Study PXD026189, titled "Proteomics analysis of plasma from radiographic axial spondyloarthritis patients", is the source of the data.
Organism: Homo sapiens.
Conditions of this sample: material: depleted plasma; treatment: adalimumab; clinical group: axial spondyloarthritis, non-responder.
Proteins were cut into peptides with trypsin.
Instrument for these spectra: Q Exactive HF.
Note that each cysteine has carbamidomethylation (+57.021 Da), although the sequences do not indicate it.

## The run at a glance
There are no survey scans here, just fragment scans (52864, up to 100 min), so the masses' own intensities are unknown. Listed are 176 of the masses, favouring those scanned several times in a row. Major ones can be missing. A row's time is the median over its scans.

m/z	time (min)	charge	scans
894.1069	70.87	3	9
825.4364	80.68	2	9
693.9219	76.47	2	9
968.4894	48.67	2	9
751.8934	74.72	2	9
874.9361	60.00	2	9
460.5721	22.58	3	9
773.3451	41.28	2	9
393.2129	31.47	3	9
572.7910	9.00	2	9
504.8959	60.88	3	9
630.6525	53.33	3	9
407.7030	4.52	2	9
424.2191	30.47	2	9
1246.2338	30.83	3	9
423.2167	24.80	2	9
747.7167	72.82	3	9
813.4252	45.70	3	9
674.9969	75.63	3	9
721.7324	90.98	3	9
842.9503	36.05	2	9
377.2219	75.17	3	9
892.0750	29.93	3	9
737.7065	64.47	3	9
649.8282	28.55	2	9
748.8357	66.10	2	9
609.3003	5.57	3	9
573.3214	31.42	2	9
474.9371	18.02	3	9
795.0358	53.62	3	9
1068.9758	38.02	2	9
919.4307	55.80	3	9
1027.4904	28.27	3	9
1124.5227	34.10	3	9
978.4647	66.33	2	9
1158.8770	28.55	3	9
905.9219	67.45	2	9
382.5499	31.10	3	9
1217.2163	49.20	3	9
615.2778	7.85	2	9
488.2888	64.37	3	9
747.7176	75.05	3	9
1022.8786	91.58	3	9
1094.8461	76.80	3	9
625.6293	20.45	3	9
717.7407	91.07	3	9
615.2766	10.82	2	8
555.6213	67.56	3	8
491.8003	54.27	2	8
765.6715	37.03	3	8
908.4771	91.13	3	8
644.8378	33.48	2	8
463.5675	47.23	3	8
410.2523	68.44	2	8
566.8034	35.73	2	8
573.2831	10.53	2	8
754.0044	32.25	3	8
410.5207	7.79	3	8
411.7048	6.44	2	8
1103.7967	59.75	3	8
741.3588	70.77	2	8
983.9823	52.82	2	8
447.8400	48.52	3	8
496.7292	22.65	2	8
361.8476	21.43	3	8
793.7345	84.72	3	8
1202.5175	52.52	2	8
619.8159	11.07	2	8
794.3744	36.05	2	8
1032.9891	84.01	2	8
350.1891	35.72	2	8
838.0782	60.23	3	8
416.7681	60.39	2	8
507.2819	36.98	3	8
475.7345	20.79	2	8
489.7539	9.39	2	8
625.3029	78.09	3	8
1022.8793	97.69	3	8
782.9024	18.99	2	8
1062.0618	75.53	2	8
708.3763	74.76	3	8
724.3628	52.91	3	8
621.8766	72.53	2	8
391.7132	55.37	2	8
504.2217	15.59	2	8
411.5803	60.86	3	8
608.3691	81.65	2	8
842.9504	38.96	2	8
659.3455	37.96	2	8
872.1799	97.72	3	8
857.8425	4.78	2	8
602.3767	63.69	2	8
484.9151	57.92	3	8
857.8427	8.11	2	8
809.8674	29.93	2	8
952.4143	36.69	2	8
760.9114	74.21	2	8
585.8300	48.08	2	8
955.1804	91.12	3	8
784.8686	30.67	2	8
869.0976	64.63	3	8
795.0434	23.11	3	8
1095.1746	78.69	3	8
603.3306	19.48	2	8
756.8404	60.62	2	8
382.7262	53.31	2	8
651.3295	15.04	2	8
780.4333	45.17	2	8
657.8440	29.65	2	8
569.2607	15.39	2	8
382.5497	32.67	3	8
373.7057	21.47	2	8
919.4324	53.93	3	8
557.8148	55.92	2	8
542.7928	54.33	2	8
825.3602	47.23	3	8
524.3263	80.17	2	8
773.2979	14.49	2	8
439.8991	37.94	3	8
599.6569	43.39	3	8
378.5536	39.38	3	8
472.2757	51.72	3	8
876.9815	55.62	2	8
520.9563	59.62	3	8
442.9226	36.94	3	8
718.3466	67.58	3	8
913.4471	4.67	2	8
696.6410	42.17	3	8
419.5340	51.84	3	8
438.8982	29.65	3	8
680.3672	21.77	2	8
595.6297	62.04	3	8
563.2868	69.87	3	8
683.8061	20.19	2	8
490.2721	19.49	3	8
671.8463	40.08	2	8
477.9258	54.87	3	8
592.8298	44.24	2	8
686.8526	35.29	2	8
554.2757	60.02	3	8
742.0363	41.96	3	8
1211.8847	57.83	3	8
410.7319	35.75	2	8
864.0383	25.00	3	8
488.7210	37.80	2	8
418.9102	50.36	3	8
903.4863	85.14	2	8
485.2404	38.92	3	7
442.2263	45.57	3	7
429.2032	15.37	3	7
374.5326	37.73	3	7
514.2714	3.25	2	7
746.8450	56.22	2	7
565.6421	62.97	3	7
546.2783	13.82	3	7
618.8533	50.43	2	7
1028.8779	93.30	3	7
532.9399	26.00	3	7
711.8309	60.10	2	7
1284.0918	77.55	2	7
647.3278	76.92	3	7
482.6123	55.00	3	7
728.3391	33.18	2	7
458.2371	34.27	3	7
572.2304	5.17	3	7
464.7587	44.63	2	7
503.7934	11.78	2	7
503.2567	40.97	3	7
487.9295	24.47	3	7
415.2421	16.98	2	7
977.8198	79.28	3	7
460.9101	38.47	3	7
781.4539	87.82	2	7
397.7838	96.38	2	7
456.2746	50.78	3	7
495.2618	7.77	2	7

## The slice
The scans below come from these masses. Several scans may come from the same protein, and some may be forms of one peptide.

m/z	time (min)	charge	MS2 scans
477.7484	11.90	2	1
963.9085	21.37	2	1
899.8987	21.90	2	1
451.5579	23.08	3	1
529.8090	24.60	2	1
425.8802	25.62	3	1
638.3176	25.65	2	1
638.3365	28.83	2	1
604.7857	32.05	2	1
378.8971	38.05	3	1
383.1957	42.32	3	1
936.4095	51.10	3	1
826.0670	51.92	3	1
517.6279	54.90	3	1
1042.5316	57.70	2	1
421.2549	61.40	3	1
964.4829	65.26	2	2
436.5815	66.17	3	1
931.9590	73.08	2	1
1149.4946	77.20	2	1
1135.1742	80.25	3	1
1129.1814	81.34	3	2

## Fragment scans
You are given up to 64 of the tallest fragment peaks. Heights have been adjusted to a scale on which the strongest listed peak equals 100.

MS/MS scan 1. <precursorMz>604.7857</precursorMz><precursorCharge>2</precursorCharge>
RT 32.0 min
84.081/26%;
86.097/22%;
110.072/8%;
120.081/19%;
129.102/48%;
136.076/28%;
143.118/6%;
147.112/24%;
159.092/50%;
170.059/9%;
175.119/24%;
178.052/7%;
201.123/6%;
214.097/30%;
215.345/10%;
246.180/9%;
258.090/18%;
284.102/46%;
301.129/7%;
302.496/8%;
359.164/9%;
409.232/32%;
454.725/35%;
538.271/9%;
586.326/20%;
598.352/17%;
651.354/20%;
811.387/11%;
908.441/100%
Ions assigned: 175.119 [y1], 409.232 [y3], 538.271 [y4], 651.354 [y5], 811.387 [y6], 908.441 [y7], 454.725 [y7++], 301.129 [b2], 284.102 [b2-NH3], 258.090 [internal-PC], 86.097 [immonium L/I], 110.072 [immonium H], 159.092 [immonium W]
Leading candidate: WNPCLEPHR
Estimated probability: 0.99
Source protein: Biotinidase (BTD, P43251)

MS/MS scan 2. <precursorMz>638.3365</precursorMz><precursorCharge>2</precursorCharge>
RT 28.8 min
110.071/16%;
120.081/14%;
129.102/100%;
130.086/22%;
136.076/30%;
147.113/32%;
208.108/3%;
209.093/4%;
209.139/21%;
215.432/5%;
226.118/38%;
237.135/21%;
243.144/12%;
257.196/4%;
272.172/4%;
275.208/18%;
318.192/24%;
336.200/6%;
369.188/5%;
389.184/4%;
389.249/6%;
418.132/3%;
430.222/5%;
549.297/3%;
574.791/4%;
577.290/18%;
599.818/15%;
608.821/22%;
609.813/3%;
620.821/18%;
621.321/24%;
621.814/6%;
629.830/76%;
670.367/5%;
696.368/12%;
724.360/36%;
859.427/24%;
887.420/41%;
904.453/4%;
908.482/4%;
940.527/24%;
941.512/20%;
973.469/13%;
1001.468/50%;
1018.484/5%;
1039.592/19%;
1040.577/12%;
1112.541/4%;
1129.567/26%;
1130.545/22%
Ions assigned: 147.113 [y1], 275.208 [y2], 389.249 [y3], 430.222 [b3], 577.290 [b4], 724.360 [b5], 887.420 [b6], 1001.468 [b7], 1129.567 [b8], 129.102 [y1-H2O], 130.086 [y1-NH3], 257.196 [y2-H2O], 1112.541 [b8-NH3], 549.297 [a4], 696.368 [a5], 859.427 [a6], 973.469 [a7], 629.830 [p-NH3++], 243.144 [internal-NK], 120.081 [immonium F], 136.076 [immonium Y]
Leading candidate: RLCFFYNKK
Estimated probability: 0.99
Source protein: Afamin (AFM, P43652)

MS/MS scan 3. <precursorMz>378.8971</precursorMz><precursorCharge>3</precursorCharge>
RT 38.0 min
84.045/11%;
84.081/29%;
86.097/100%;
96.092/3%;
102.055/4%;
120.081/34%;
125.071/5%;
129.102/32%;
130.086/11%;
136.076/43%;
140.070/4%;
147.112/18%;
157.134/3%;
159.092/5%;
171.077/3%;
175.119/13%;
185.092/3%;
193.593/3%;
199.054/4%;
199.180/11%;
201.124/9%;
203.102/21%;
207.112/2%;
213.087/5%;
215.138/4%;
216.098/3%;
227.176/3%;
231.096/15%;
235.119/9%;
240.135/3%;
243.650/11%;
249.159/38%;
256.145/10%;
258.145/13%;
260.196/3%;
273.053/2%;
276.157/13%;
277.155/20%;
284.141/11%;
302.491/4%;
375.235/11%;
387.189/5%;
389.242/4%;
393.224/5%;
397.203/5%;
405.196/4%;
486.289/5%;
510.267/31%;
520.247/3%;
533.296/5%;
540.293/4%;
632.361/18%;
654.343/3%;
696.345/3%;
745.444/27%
Ions assigned: 147.112 [y1], 276.157 [y2], 405.196 [y3], 203.102 [y3++], 533.296 [y4], 632.361 [y5], 745.444 [y6], 277.155 [b2], 129.102 [y1-H2O], 130.086 [y1-NH3], 258.145 [y2-H2O], 387.189 [y3-H2O], 249.159 [a2], 199.180 [internal-LL-CO], 227.176 [internal-LL], 84.045 [immonium E-H2O], 84.081 [immonium K-NH3], 86.097 [immonium L/I], 102.055 [immonium E], 136.076 [immonium Y]
Leading candidate: IYLLVKEEK
Estimated probability: 0.99
Source protein: Collectin-11 (COLEC11, Q9BWP8)

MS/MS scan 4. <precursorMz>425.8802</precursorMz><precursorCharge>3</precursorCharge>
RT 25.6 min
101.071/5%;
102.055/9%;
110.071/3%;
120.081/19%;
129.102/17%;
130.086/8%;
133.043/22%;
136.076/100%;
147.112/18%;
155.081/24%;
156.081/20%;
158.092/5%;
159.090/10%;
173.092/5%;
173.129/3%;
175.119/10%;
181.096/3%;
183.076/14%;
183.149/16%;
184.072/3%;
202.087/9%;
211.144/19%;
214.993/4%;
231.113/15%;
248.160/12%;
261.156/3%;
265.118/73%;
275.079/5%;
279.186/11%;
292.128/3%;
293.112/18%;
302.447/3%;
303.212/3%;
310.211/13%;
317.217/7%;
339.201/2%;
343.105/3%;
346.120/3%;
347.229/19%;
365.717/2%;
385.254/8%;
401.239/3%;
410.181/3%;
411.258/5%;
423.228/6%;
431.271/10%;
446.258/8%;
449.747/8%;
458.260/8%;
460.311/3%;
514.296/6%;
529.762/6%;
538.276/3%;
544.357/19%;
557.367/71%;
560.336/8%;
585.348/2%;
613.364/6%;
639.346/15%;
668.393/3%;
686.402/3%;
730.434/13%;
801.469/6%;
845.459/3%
Ions assigned: 175.119 [y1], 303.212 [y2], 431.271 [y3], 544.357 [y4], 730.434 [y5], 365.717 [y5++], 801.469 [y6], 401.239 [y6++], 458.260 [y7++], 538.276 [y8++], 158.092 [y1-NH3], 449.747 [y7-NH3++], 529.762 [y8-NH3++], 183.076 [b2-H2O], 343.105 [b3-H2O], 102.055 [a1], 173.092 [a2], 101.071 [immonium Q], 133.043 [immonium C(cam)], 159.090 [immonium W]
Leading candidate: EACNAWLQKR
Estimated probability: 0.99
Source protein: Complement C1r subcomponent-like protein (C1RL, Q9NZP8)

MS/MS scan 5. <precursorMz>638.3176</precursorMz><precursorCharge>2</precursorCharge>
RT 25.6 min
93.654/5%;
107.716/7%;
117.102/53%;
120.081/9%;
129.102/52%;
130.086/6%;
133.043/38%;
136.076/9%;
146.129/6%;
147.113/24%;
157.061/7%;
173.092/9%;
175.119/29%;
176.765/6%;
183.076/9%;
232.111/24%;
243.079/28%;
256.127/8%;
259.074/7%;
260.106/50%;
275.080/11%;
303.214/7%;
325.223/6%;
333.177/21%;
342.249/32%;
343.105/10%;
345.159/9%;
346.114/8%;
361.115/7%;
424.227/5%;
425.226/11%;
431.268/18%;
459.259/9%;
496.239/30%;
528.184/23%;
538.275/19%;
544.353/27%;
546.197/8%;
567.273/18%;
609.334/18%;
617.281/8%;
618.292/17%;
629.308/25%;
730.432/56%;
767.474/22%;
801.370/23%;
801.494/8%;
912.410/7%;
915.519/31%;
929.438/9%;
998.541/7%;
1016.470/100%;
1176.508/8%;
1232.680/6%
Same neutral mass as scan 4, at another charge and at about the same time. Shared peaks include that scan's y1, y2, y3, y4, y5 and y8++.
Ions assigned: 175.119 [y1], 303.214 [y2], 431.268 [y3], 544.353 [y4], 730.432 [y5], 915.519 [y7], 538.275 [y8++], 361.115 [b3], 546.197 [b5], 183.076 [b2-H2O], 343.105 [b3-H2O], 528.184 [b5-H2O], 173.092 [a2], 629.308 [p-H2O++], 346.114 [internal-ACN], 133.043 [immonium C(cam)]
Leading candidate: EACNAWLQKR
Estimated probability: 0.99
Source protein: Complement C1r subcomponent-like protein (C1RL, Q9NZP8)

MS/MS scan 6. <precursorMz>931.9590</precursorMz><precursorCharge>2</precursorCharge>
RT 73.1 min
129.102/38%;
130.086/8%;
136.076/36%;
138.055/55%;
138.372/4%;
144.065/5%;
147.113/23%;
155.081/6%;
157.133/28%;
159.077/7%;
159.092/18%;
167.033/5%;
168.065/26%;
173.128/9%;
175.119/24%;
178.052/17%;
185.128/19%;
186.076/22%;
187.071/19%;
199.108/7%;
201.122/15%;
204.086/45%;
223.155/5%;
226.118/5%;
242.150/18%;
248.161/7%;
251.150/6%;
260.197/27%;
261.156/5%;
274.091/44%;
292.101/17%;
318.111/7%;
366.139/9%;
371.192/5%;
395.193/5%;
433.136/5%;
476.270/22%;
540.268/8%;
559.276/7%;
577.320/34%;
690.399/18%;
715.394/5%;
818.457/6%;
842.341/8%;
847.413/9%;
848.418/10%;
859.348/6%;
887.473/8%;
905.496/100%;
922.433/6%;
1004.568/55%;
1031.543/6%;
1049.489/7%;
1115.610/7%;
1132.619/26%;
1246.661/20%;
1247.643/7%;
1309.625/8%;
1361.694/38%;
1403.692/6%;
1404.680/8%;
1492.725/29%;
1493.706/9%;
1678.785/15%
Ions assigned: 147.113 [y1], 260.197 [y2], 476.270 [y4], 577.320 [y5], 690.399 [y6], 818.457 [y7], 905.496 [y8], 1004.568 [y9], 1132.619 [y10], 1246.661 [y11], 1361.694 [y12], 1492.725 [y13], 1678.785 [y15], 185.128 [b2], 242.150 [b3], 371.192 [b4], 859.348 [b8], 129.102 [y1-H2O], 130.086 [y1-NH3], 887.473 [y8-H2O], 1115.610 [y10-NH3], 842.341 [b8-NH3], 157.133 [a2], 159.077 [internal-GE-CO], 187.071 [internal-GE], 318.111 [internal-GEM], 433.136 [internal-GEMD]
Leading candidate: AIGEMDNQVSQLTSELK
Estimated probability: 0.99
Source protein: Collectin-11 (COLEC11, Q9BWP8)

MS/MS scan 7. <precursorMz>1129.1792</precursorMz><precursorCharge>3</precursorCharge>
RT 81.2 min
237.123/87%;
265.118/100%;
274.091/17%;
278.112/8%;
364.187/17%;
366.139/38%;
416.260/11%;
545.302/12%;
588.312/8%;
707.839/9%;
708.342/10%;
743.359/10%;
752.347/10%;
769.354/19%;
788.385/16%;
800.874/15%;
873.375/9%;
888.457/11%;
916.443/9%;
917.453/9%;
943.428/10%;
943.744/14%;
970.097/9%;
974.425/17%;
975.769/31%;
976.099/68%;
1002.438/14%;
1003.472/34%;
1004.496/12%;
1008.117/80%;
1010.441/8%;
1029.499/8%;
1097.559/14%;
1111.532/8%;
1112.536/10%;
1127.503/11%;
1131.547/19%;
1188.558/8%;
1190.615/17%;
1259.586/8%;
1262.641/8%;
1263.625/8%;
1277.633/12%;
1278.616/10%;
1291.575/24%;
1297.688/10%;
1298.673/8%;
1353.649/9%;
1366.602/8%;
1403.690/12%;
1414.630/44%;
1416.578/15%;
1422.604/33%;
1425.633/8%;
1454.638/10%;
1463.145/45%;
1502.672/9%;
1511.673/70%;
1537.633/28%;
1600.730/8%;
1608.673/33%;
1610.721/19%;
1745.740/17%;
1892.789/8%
Ions assigned: 416.260 [y3], 545.302 [y4], 788.385 [y6], 916.443 [y7], 1003.472 [y8], 1131.547 [y9], 1291.575 [y10], 1422.604 [y11], 1537.633 [y12], 1608.673 [y13], 1745.740 [y14], 873.375 [y14++], 1892.789 [y15], 1127.503 [y18++], 1414.630 [y23++], 1463.145 [y24++], 1511.673 [y25++], 1008.117 [y25+++], 265.118 [b2], 364.187 [b3], 1454.638 [y24-NH3++], 1502.672 [y25-H2O++], 237.123 [a2], 917.453 [y7 13C]
Leading candidate: TYVPPPFSQDLFTFHADMCQSQNEELQR
Estimated probability: 0.99
Source protein: Afamin (AFM, P43652)

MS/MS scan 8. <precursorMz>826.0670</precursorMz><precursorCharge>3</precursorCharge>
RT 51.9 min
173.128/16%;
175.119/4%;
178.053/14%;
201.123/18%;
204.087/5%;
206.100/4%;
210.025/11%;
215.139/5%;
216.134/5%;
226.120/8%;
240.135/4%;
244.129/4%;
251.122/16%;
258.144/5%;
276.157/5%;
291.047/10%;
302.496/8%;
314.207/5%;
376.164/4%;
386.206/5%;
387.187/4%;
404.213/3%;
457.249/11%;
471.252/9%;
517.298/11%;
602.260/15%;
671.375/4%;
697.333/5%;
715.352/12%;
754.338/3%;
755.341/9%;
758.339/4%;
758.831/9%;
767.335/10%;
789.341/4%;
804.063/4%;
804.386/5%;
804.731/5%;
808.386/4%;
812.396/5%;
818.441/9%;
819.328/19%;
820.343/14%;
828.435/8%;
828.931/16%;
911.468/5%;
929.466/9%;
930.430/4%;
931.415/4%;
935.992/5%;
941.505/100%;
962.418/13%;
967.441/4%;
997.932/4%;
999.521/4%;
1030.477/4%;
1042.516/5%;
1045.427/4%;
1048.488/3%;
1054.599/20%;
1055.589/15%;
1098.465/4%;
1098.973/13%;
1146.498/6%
Ions assigned: none made
Leading candidate: not identified

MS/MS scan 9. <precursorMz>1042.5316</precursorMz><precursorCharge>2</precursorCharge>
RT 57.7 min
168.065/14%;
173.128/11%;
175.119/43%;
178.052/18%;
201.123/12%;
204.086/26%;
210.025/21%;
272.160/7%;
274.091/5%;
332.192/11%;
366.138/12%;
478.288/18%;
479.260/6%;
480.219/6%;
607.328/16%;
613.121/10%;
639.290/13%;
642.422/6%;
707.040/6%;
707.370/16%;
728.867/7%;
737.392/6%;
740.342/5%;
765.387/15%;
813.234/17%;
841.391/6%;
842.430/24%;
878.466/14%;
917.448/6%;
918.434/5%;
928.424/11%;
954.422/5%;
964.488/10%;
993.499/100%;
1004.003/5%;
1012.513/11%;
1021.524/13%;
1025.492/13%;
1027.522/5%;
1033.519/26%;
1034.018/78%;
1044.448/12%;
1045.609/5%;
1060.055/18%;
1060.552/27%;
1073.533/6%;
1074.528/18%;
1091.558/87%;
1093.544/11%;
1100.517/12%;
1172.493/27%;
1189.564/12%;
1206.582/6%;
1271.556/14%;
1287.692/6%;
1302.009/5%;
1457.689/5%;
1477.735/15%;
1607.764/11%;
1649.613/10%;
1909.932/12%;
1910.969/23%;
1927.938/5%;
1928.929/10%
Ions assigned: 175.119 [y1], 478.288 [y3], 607.328 [y4], 1091.558 [y8], 1206.582 [y9], 728.867 [y11++], 842.430 [y14++], 201.123 [b2], 272.160 [b3], 765.387 [b8], 878.466 [b9], 993.499 [b10], 1477.735 [b14], 1909.932 [b17], 1074.528 [y8-NH3], 1189.564 [y9-NH3], 173.128 [a2], 737.392 [a8], 1033.519 [p-H2O++], 1034.018 [p-NH3++]
Leading candidate: SLAELGGHLDQQVEEFRR
Estimated probability: 0.99
Source protein: Apolipoprotein A-IV (APOA4, P06727)

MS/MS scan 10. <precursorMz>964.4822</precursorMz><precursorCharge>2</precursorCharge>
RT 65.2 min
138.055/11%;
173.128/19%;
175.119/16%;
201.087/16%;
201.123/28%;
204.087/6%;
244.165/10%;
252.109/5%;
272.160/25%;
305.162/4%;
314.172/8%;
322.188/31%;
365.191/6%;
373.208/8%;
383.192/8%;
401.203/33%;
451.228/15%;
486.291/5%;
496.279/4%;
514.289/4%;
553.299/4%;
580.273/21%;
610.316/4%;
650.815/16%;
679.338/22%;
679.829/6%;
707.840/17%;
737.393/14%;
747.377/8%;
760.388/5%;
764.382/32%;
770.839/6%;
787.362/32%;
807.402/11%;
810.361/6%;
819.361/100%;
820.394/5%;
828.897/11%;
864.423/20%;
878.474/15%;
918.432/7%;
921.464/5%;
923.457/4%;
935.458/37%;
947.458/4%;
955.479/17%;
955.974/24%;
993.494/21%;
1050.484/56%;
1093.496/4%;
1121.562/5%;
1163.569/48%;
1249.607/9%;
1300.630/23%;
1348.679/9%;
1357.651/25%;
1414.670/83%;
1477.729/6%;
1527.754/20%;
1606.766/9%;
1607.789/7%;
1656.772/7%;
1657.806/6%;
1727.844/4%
Against scan 9, the neutral mass is about 156.10 Da lighter. Shared peaks include scan 9's b2, b3, b9, b10, b14 and y1. Moved by the same mass, divided by the ion's charge: scan 9's y3 to 322.188 (y2 here), y4 to 451.228 (y3 here), y8 to 935.458 (y7 here), y9 to 1050.484 (y8 here), y11++ to 650.815 (y10++ here).
Ions assigned: 175.119 [y1], 322.188 [y2], 451.228 [y3], 580.273 [y4], 679.338 [y5], 807.402 [y6], 935.458 [y7], 1050.484 [y8], 1163.569 [y9], 1300.630 [y10], 650.815 [y10++], 1357.651 [y11], 1414.670 [y12], 707.840 [y12++], 1527.754 [y13], 764.382 [y13++], 828.897 [y14++], 1727.844 [y15], 864.423 [y15++], 201.123 [b2], 272.160 [b3], 401.203 [b4], 514.289 [b5], 878.474 [b9], 993.494 [b10], 1121.562 [b11], 1249.607 [b12], 1348.679 [b13], 1477.729 [b14], 1606.766 [b15], 305.162 [y2-NH3], 918.432 [y7-NH3], 820.394 [y14-NH3++], 496.279 [b5-H2O], 553.299 [b6-H2O], 610.316 [b7-H2O], 747.377 [b8-H2O], 173.128 [a2], 244.165 [a3], 373.208 [a4], 486.291 [a5], 955.479 [p-H2O++], 955.974 [p-NH3++], 201.087 [internal-AE], 252.109 [internal-GGH], 314.172 [internal-LAE], 365.191 [internal-LGGH]
Leading candidate: SLAELGGHLDQQVEEFR
Estimated probability: 0.99
Source protein: Apolipoprotein A-IV (APOA4, P06727)

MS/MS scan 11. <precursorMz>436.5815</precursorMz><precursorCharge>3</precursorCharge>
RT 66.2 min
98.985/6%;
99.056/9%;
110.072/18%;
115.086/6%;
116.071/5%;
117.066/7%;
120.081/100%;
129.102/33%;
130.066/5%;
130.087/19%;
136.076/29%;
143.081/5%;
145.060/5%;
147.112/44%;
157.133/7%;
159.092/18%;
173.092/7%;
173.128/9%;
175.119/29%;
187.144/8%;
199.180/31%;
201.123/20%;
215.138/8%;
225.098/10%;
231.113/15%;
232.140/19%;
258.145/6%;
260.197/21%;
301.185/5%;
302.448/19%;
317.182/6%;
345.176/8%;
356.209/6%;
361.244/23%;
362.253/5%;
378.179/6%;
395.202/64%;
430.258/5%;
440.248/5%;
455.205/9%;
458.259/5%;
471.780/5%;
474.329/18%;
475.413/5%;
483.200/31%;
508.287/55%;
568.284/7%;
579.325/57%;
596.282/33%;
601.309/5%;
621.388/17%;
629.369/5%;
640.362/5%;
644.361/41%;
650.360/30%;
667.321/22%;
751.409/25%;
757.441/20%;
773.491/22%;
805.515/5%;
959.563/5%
Ions assigned: 175.119 [y1], 232.140 [y2], 395.202 [y3], 508.287 [y4], 579.325 [y5], 650.360 [y6], 751.409 [y7], 201.123 [b2], 345.176 [b4], 458.259 [b5], 378.179 [y3-NH3], 440.248 [b5-H2O], 640.362 [b7-H2O], 173.128 [a2], 317.182 [a4], 258.145 [internal-SGL], 136.076 [immonium Y]
Leading candidate: LSSGLVTAALYGR
Estimated probability: 0.99
Source protein: Biotinidase (BTD, P43251)

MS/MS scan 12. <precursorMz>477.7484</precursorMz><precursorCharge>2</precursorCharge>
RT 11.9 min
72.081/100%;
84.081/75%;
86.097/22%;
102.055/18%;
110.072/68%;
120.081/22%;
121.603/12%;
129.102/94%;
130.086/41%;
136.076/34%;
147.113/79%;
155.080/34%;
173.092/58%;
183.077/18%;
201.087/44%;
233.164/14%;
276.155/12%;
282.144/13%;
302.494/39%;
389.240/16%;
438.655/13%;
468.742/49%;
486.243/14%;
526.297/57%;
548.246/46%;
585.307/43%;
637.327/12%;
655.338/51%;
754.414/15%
Ions assigned: 147.113 [y1], 276.155 [y2], 389.240 [y3], 526.297 [y4], 655.338 [y5], 754.414 [y6], 201.087 [b2], 129.102 [y1-H2O], 130.086 [y1-NH3], 637.327 [y5-H2O], 183.077 [b2-H2O], 282.144 [b3-H2O], 548.246 [b5-H2O], 102.055 [a1], 173.092 [a2], 468.742 [p-H2O++], 72.081 [immonium V], 84.081 [immonium K-NH3], 86.097 [immonium L/I], 110.072 [immonium H]
Leading candidate: EAVEHLQ[Deamidated]K
Estimated probability: 0.99
Source protein: Apolipoprotein A-IV (APOA4, P06727)

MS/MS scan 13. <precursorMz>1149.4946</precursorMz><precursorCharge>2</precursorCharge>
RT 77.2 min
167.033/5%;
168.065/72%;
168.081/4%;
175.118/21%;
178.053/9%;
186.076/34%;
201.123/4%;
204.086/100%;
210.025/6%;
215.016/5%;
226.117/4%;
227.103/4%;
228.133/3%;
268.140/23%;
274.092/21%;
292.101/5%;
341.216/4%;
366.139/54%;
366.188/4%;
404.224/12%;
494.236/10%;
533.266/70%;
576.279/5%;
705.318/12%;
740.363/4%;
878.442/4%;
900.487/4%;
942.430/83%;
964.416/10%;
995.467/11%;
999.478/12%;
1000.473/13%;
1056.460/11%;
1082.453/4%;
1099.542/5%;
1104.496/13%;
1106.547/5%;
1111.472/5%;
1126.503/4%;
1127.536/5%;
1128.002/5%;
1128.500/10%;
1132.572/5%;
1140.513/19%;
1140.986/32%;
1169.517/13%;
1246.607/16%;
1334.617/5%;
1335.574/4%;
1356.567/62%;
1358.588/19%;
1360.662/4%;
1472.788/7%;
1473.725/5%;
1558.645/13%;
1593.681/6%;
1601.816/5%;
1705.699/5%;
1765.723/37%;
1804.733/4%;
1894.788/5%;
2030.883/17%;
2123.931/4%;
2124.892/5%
Ions assigned: 175.118 [y1], 404.224 [y3], 533.266 [y4], 705.318 [y6], 964.416 [y8], 1111.472 [y9], 1356.567 [y11], 1558.645 [y13], 1705.699 [y14], 1804.733 [y15], 2030.883 [y17], 268.140 [b2], 494.236 [b4], 740.363 [b6], 942.430 [b8], 1056.460 [b9], 1593.681 [b13], 1765.723 [b15], 1894.788 [b16], 576.279 [b5-NH3], 1169.517 [b10-H2O], 1140.513 [p-H2O++], 1140.986 [p-NH3++], 227.103 [internal-PE]
Leading candidate: [Gln->pyro-Glu]-QRPEVFSDNMFCVGDETQR
Estimated probability: 0.99
Source protein: Complement C1r subcomponent-like protein (C1RL, Q9NZP8)

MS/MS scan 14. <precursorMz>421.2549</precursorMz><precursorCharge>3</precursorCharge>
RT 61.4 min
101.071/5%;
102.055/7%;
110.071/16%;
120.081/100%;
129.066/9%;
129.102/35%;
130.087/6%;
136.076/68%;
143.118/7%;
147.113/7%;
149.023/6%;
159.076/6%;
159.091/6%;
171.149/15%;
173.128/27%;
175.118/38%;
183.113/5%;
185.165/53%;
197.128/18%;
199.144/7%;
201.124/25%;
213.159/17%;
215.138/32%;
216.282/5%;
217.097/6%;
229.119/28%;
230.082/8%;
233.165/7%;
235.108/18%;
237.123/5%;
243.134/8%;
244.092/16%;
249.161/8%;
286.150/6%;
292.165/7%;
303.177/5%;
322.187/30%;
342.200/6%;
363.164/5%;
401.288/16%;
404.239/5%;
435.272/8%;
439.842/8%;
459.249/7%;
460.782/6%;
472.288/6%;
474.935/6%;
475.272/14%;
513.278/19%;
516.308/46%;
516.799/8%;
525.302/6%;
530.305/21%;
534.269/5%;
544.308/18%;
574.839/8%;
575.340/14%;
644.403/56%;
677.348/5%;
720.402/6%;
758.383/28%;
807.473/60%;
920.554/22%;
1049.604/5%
Ions assigned: 175.118 [y1], 401.288 [y3], 516.308 [y4], 644.403 [y5], 807.473 [y6], 404.239 [y6++], 920.554 [y7], 460.782 [y7++], 1049.604 [y8], 525.302 [y8++], 574.839 [y9++], 213.159 [b2], 342.200 [b3], 185.165 [a2], 136.076 [immonium Y]
Leading candidate: IVQ[Deamidated]IYKDLLR
Estimated probability: 0.99
Source protein: Afamin (AFM, P43652)

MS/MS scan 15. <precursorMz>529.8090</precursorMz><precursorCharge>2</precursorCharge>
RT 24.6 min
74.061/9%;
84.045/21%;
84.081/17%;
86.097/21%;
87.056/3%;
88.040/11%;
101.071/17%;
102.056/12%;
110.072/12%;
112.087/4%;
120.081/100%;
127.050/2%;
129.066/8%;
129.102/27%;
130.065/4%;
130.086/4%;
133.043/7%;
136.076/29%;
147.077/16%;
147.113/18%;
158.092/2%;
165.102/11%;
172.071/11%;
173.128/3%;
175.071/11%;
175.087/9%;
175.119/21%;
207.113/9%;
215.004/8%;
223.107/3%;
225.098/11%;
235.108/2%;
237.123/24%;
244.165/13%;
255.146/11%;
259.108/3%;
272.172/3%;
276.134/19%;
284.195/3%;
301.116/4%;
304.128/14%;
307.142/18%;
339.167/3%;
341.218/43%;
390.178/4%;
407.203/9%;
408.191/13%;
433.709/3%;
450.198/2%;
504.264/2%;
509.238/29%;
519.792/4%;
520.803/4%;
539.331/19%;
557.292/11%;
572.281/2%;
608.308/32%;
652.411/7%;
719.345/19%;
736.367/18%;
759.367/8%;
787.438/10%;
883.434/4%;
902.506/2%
Ions assigned: 175.119 [y1], 272.172 [y2], 539.331 [y5], 652.411 [y6], 407.203 [b3], 787.438 [b7], 158.092 [y1-NH3], 255.146 [y2-NH3], 390.178 [b3-NH3], 223.107 [a2], 520.803 [p-H2O++], 86.097 [immonium L/I], 112.087 [immonium R-NH3], 136.076 [immonium Y]
Leading candidate: YSRLPVAPR
Estimated probability: 0.95
Source protein: Complement C1r subcomponent-like protein (C1RL, Q9NZP8)

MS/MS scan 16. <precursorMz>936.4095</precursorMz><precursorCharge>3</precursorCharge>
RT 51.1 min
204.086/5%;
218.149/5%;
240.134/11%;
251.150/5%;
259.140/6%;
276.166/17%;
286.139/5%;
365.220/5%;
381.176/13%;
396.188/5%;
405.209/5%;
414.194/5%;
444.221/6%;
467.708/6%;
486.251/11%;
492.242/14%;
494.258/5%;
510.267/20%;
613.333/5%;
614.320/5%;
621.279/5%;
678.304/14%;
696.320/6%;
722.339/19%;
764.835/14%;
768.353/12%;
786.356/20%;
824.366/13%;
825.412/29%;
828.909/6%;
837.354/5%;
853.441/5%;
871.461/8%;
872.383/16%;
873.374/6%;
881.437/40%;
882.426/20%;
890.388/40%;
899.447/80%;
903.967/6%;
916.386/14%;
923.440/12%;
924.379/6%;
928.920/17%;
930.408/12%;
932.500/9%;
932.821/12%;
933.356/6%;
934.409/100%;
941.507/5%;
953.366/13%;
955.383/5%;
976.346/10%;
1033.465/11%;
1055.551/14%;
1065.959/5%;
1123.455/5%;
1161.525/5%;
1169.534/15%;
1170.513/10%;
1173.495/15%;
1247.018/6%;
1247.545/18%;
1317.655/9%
Ions assigned: 218.149 [y2], 365.220 [y3], 613.333 [y5], 825.412 [y7], 1173.495 [y20++], 1247.018 [y21++], 678.304 [b6], 934.409 [b16++], 444.221 [b4-H2O], 930.408 [p-H2O+++], 396.188 [internal-TFF], 492.242 [internal-KFTD]
Leading candidate: EGKFTDSENVCQ[Deamidated]ERDADPDTFFAK
Estimated probability: 0.50
Other candidates: EGKFTDSEN[Deamidated]VCQERDADPDTFFAK 0.35
Source protein: Afamin (AFM, P43652)

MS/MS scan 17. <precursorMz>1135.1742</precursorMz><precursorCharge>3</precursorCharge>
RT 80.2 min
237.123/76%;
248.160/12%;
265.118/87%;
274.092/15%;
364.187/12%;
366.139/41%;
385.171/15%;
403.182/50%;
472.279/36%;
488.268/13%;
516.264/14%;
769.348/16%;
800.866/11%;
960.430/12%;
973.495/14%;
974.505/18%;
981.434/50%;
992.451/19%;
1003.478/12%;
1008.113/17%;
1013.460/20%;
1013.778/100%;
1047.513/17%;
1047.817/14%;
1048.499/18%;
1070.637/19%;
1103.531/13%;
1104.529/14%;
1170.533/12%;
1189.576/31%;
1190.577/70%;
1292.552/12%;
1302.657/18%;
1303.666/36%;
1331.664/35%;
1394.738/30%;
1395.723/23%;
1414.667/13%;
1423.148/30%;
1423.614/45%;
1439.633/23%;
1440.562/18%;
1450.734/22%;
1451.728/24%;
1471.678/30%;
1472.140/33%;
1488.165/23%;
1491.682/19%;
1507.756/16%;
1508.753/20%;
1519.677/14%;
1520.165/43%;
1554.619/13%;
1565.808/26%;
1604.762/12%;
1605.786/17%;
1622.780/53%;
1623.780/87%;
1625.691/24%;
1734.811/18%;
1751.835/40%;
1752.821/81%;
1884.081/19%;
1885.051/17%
Ions assigned: 1003.478 [y8], 1292.552 [y10], 1554.619 [y12], 1520.165 [y25++], 1013.778 [y25+++], 265.118 [b2], 364.187 [b3], 1488.165 [y25-CH4SO++], 1622.780 [b14-H2O], 1623.780 [b14-NH3], 237.123 [a2]
Leading candidate: TYVPPPFSQDLFTFHADM[Oxidation]CQ[Deamidated]SQNEELQR picked at isotope +1
Estimated probability: 0.55
Source protein: Afamin (AFM, P43652), if the peptide is right

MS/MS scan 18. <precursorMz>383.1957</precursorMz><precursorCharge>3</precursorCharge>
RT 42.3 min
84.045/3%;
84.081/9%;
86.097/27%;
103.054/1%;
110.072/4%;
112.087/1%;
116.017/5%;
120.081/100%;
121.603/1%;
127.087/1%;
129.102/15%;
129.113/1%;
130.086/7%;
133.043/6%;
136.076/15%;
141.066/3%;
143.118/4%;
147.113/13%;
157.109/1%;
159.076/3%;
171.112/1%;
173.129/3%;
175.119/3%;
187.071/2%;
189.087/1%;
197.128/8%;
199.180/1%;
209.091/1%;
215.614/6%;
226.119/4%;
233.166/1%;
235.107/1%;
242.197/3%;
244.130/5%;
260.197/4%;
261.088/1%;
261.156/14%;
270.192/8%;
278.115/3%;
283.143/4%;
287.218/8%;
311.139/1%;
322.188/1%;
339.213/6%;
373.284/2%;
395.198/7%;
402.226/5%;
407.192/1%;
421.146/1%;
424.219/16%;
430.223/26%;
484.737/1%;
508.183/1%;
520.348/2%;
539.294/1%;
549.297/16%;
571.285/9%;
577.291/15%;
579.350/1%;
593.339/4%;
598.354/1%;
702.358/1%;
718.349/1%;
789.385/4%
Relative to scan 2, this peptide measures about 128.09 Da lighter. Recurring here: scan 2's b3, b4 and y1. Moved by the same mass: that scan's y3 to 261.156 (y2 here).
Ions assigned: 147.113 [y1], 261.156 [y2], 424.219 [y3], 571.285 [y4], 718.349 [y5], 270.192 [b2], 430.223 [b3], 215.614 [b3++], 577.291 [b4], 129.102 [y1-H2O], 130.086 [y1-NH3], 244.130 [y2-NH3], 407.192 [y3-NH3], 127.087 [b2-NH3++], 129.113 [a1], 242.197 [a2], 402.226 [a3], 549.297 [a4], 278.115 [internal-YN], 283.143 [internal-FY-CO], 311.139 [internal-FY], 84.081 [immonium K-NH3], 86.097 [immonium L/I], 112.087 [immonium R-NH3], 120.081 [immonium F], 133.043 [immonium C(cam)], 136.076 [immonium Y]
Leading candidate: RLCFFYNK
Estimated probability: 0.99
Source protein: Afamin (AFM, P43652)

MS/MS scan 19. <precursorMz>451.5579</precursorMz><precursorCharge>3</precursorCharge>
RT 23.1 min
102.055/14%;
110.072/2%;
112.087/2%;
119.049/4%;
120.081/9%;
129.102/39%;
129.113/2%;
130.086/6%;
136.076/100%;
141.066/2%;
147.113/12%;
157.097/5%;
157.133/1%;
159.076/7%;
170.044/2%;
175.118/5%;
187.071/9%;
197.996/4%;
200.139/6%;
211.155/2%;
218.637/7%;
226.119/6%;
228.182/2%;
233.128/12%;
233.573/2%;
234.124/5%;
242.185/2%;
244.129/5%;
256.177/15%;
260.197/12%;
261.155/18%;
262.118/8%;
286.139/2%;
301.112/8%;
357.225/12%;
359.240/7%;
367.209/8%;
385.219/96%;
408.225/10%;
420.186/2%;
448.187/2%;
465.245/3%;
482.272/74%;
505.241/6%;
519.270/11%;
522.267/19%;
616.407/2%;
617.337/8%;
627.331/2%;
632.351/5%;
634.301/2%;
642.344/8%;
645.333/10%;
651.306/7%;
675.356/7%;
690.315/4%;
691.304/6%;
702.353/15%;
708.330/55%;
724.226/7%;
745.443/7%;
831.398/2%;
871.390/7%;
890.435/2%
Ions assigned: 147.113 [y1], 261.155 [y2], 408.225 [y3], 522.267 [y4], 651.306 [y5], 708.330 [y6], 871.390 [y7], 256.177 [b2], 385.219 [b3], 482.272 [b4], 645.333 [b5], 702.353 [b6], 831.398 [b7], 129.102 [y1-H2O], 130.086 [y1-NH3], 244.129 [y2-NH3], 505.241 [y4-NH3], 690.315 [y6-H2O], 691.304 [y6-NH3], 120.081 [b2-NH3++], 367.209 [b3-H2O], 465.245 [b4-NH3], 233.128 [b4-NH3++], 129.113 [a1], 228.182 [a2], 357.225 [a3], 617.337 [a5], 159.076 [internal-GE-CO], 187.071 [internal-GE], 234.124 [internal-NF-CO], 262.118 [internal-NF], 301.112 [internal-GEN], 102.055 [immonium E], 112.087 [immonium R-NH3], 136.076 [immonium Y]
Leading candidate: RVEPYGENFNK
Estimated probability: 0.99
Source protein: Apolipoprotein A-IV (APOA4, P06727)

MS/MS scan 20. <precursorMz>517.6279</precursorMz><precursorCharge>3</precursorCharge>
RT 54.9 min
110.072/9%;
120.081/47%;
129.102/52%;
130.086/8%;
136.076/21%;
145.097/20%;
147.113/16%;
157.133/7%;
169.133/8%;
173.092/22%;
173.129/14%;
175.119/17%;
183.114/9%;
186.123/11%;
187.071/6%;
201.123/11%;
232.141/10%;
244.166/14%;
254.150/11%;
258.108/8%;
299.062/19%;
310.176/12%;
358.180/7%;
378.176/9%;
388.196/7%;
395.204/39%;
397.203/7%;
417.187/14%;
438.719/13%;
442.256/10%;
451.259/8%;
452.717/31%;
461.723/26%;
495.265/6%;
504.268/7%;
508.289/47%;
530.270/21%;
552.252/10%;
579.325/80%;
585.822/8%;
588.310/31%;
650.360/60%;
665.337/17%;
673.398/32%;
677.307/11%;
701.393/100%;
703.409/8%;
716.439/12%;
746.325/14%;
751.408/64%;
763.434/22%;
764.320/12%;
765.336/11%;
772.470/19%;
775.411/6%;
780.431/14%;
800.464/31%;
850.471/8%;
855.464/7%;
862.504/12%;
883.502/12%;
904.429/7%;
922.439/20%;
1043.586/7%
Compared with scan 11, the neutral mass is about 243.14 Da heavier. The peaks in common include scan 11's y1, y2, y3, y4, y5, y6 and y7. Moved by the same mass: that scan's b4 to 588.310 (b6 here), b5 to 701.393 (b7 here).
Ions assigned: 175.119 [y1], 232.141 [y2], 395.204 [y3], 508.289 [y4], 579.325 [y5], 650.360 [y6], 751.408 [y7], 850.471 [y8], 588.310 [b6], 701.393 [b7], 800.464 [b8], 451.259 [b9++], 1043.586 [b11], 378.176 [y3-NH3], 883.502 [b9-H2O], 442.256 [b9-H2O++], 673.398 [a7], 772.470 [a8], 145.097 [internal-TA-CO], 173.092 [internal-TA], 173.129 [internal-LS-CO], 183.114 [internal-LS-H2O], 201.123 [internal-LS], 136.076 [immonium Y]
Leading candidate: SRLSSGLVTAALYGR
Estimated probability: 0.99
Source protein: Biotinidase (BTD, P43251)

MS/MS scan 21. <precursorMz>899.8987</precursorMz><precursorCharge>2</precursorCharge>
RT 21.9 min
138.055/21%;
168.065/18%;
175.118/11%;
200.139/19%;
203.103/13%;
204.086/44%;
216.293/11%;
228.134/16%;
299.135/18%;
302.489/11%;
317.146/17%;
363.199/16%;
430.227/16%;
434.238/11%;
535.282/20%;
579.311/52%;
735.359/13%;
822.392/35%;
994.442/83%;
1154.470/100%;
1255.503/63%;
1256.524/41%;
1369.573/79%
Ions assigned: 175.118 [y1], 363.199 [y3], 434.238 [y4], 535.282 [y5], 735.359 [y7], 822.392 [y8], 994.442 [y10], 1154.470 [y11], 1255.503 [y12], 1369.573 [y13], 203.103 [b2], 317.146 [b3], 430.227 [b4], 299.135 [b3-H2O], 200.139 [internal-NL-CO], 228.134 [internal-NL]
Leading candidate: TTNLNTCGDSAETASTR
Estimated probability: 0.99
Source protein: Pantetheinase (VNN1, O95497)

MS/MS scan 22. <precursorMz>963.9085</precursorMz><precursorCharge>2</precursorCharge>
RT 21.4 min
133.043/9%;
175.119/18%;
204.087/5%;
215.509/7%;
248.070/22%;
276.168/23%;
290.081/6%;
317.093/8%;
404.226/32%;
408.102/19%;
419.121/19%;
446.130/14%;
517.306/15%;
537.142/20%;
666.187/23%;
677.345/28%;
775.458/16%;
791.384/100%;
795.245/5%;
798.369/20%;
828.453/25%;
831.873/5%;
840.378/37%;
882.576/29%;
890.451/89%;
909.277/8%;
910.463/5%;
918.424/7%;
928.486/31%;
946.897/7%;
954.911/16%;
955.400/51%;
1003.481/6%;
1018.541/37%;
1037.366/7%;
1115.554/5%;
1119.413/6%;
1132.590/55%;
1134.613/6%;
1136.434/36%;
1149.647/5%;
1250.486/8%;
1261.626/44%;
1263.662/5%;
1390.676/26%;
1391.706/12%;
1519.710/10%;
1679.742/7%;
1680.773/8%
Ions assigned: 175.119 [y1], 276.168 [y2], 404.226 [y3], 517.306 [y4], 677.345 [y5], 791.384 [y6], 890.451 [y7], 1018.541 [y8], 1132.590 [y9], 1261.626 [y10], 1390.676 [y11], 1519.710 [y12], 1679.742 [y13], 840.378 [y13++], 248.070 [b2], 408.102 [b3], 537.142 [b4], 666.187 [b5], 909.277 [b7], 1037.366 [b8], 1136.434 [b9], 1250.486 [b10], 1115.554 [y9-NH3], 831.873 [y13-NH3++], 1119.413 [b9-NH3], 954.911 [p-H2O++], 955.400 [p-NH3++], 290.081 [internal-CE], 419.121 [internal-CEE], 133.043 [immonium C(cam)]
Leading candidate: SCCEEQ[Deamidated]NKVNCLQTR
Estimated probability: 0.98
Source protein: Afamin (AFM, P43652)

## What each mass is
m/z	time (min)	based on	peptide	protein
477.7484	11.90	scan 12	EAVEHLQ[Deamidated]K	APOA4
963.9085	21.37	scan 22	SCCEEQ[Deamidated]NKVNCLQTR	AFM
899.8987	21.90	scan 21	TTNLNTCGDSAETASTR	VNN1
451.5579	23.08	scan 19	RVEPYGENFNK	APOA4
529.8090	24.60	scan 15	YSRLPVAPR	C1RL
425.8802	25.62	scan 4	EACNAWLQKR	C1RL
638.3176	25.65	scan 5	EACNAWLQKR	C1RL
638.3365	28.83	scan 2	RLCFFYNKK	AFM
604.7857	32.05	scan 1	WNPCLEPHR	BTD
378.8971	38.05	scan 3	IYLLVKEEK	COLEC11
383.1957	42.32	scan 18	RLCFFYNK	AFM
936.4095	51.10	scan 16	EGKFTDSENVCQ[Deamidated]ERDADPDTFFAK (site uncertain)	AFM
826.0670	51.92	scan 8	no label	-
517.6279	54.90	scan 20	SRLSSGLVTAALYGR	BTD
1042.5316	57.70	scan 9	SLAELGGHLDQQVEEFRR	APOA4
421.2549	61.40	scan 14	IVQ[Deamidated]IYKDLLR	AFM
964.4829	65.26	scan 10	SLAELGGHLDQQVEEFR	APOA4
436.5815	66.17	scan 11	LSSGLVTAALYGR	BTD
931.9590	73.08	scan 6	AIGEMDNQVSQLTSELK	COLEC11
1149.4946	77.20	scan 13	[Gln->pyro-Glu]-QRPEVFSDNMFCVGDETQR	C1RL
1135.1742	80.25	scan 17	TYVPPPFSQDLFTFHADM[Oxidation]CQ[Deamidated]SQNEELQR picked at isotope +1 (uncertain)	AFM, if the peptide is right
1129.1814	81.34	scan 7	TYVPPPFSQDLFTFHADMCQSQNEELQR	AFM

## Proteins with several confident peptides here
- Scans 1, 11 and 20: 3 peptides of Biotinidase (BTD, P43251). These scans cover residues 140-148 and 524-538 of its 543 residues.
- Scans 2, 7, 14, 16, 18 and 22: 6 peptides of Afamin (AFM, P43652). These scans cover residues 122-130, 191-205, 330-353, 373-382 and 518-545 of its 599 residues. Scan 17 may belong here too.
- Scans 3 and 6: 2 peptides of Collectin-11 (COLEC11, Q9BWP8). These scans cover residues 121-137 and 153-161 of its 271 residues.
- Scans 4, 5, 13 and 15: 3 peptides of Complement C1r subcomponent-like protein (C1RL, Q9NZP8). These scans cover residues 391-428 of its 487 residues.
- Scans 9, 10, 12 and 19: 4 peptides of Apolipoprotein A-IV (APOA4, P06727). These scans cover residues 44-51 and 288-316 of its 396 residues.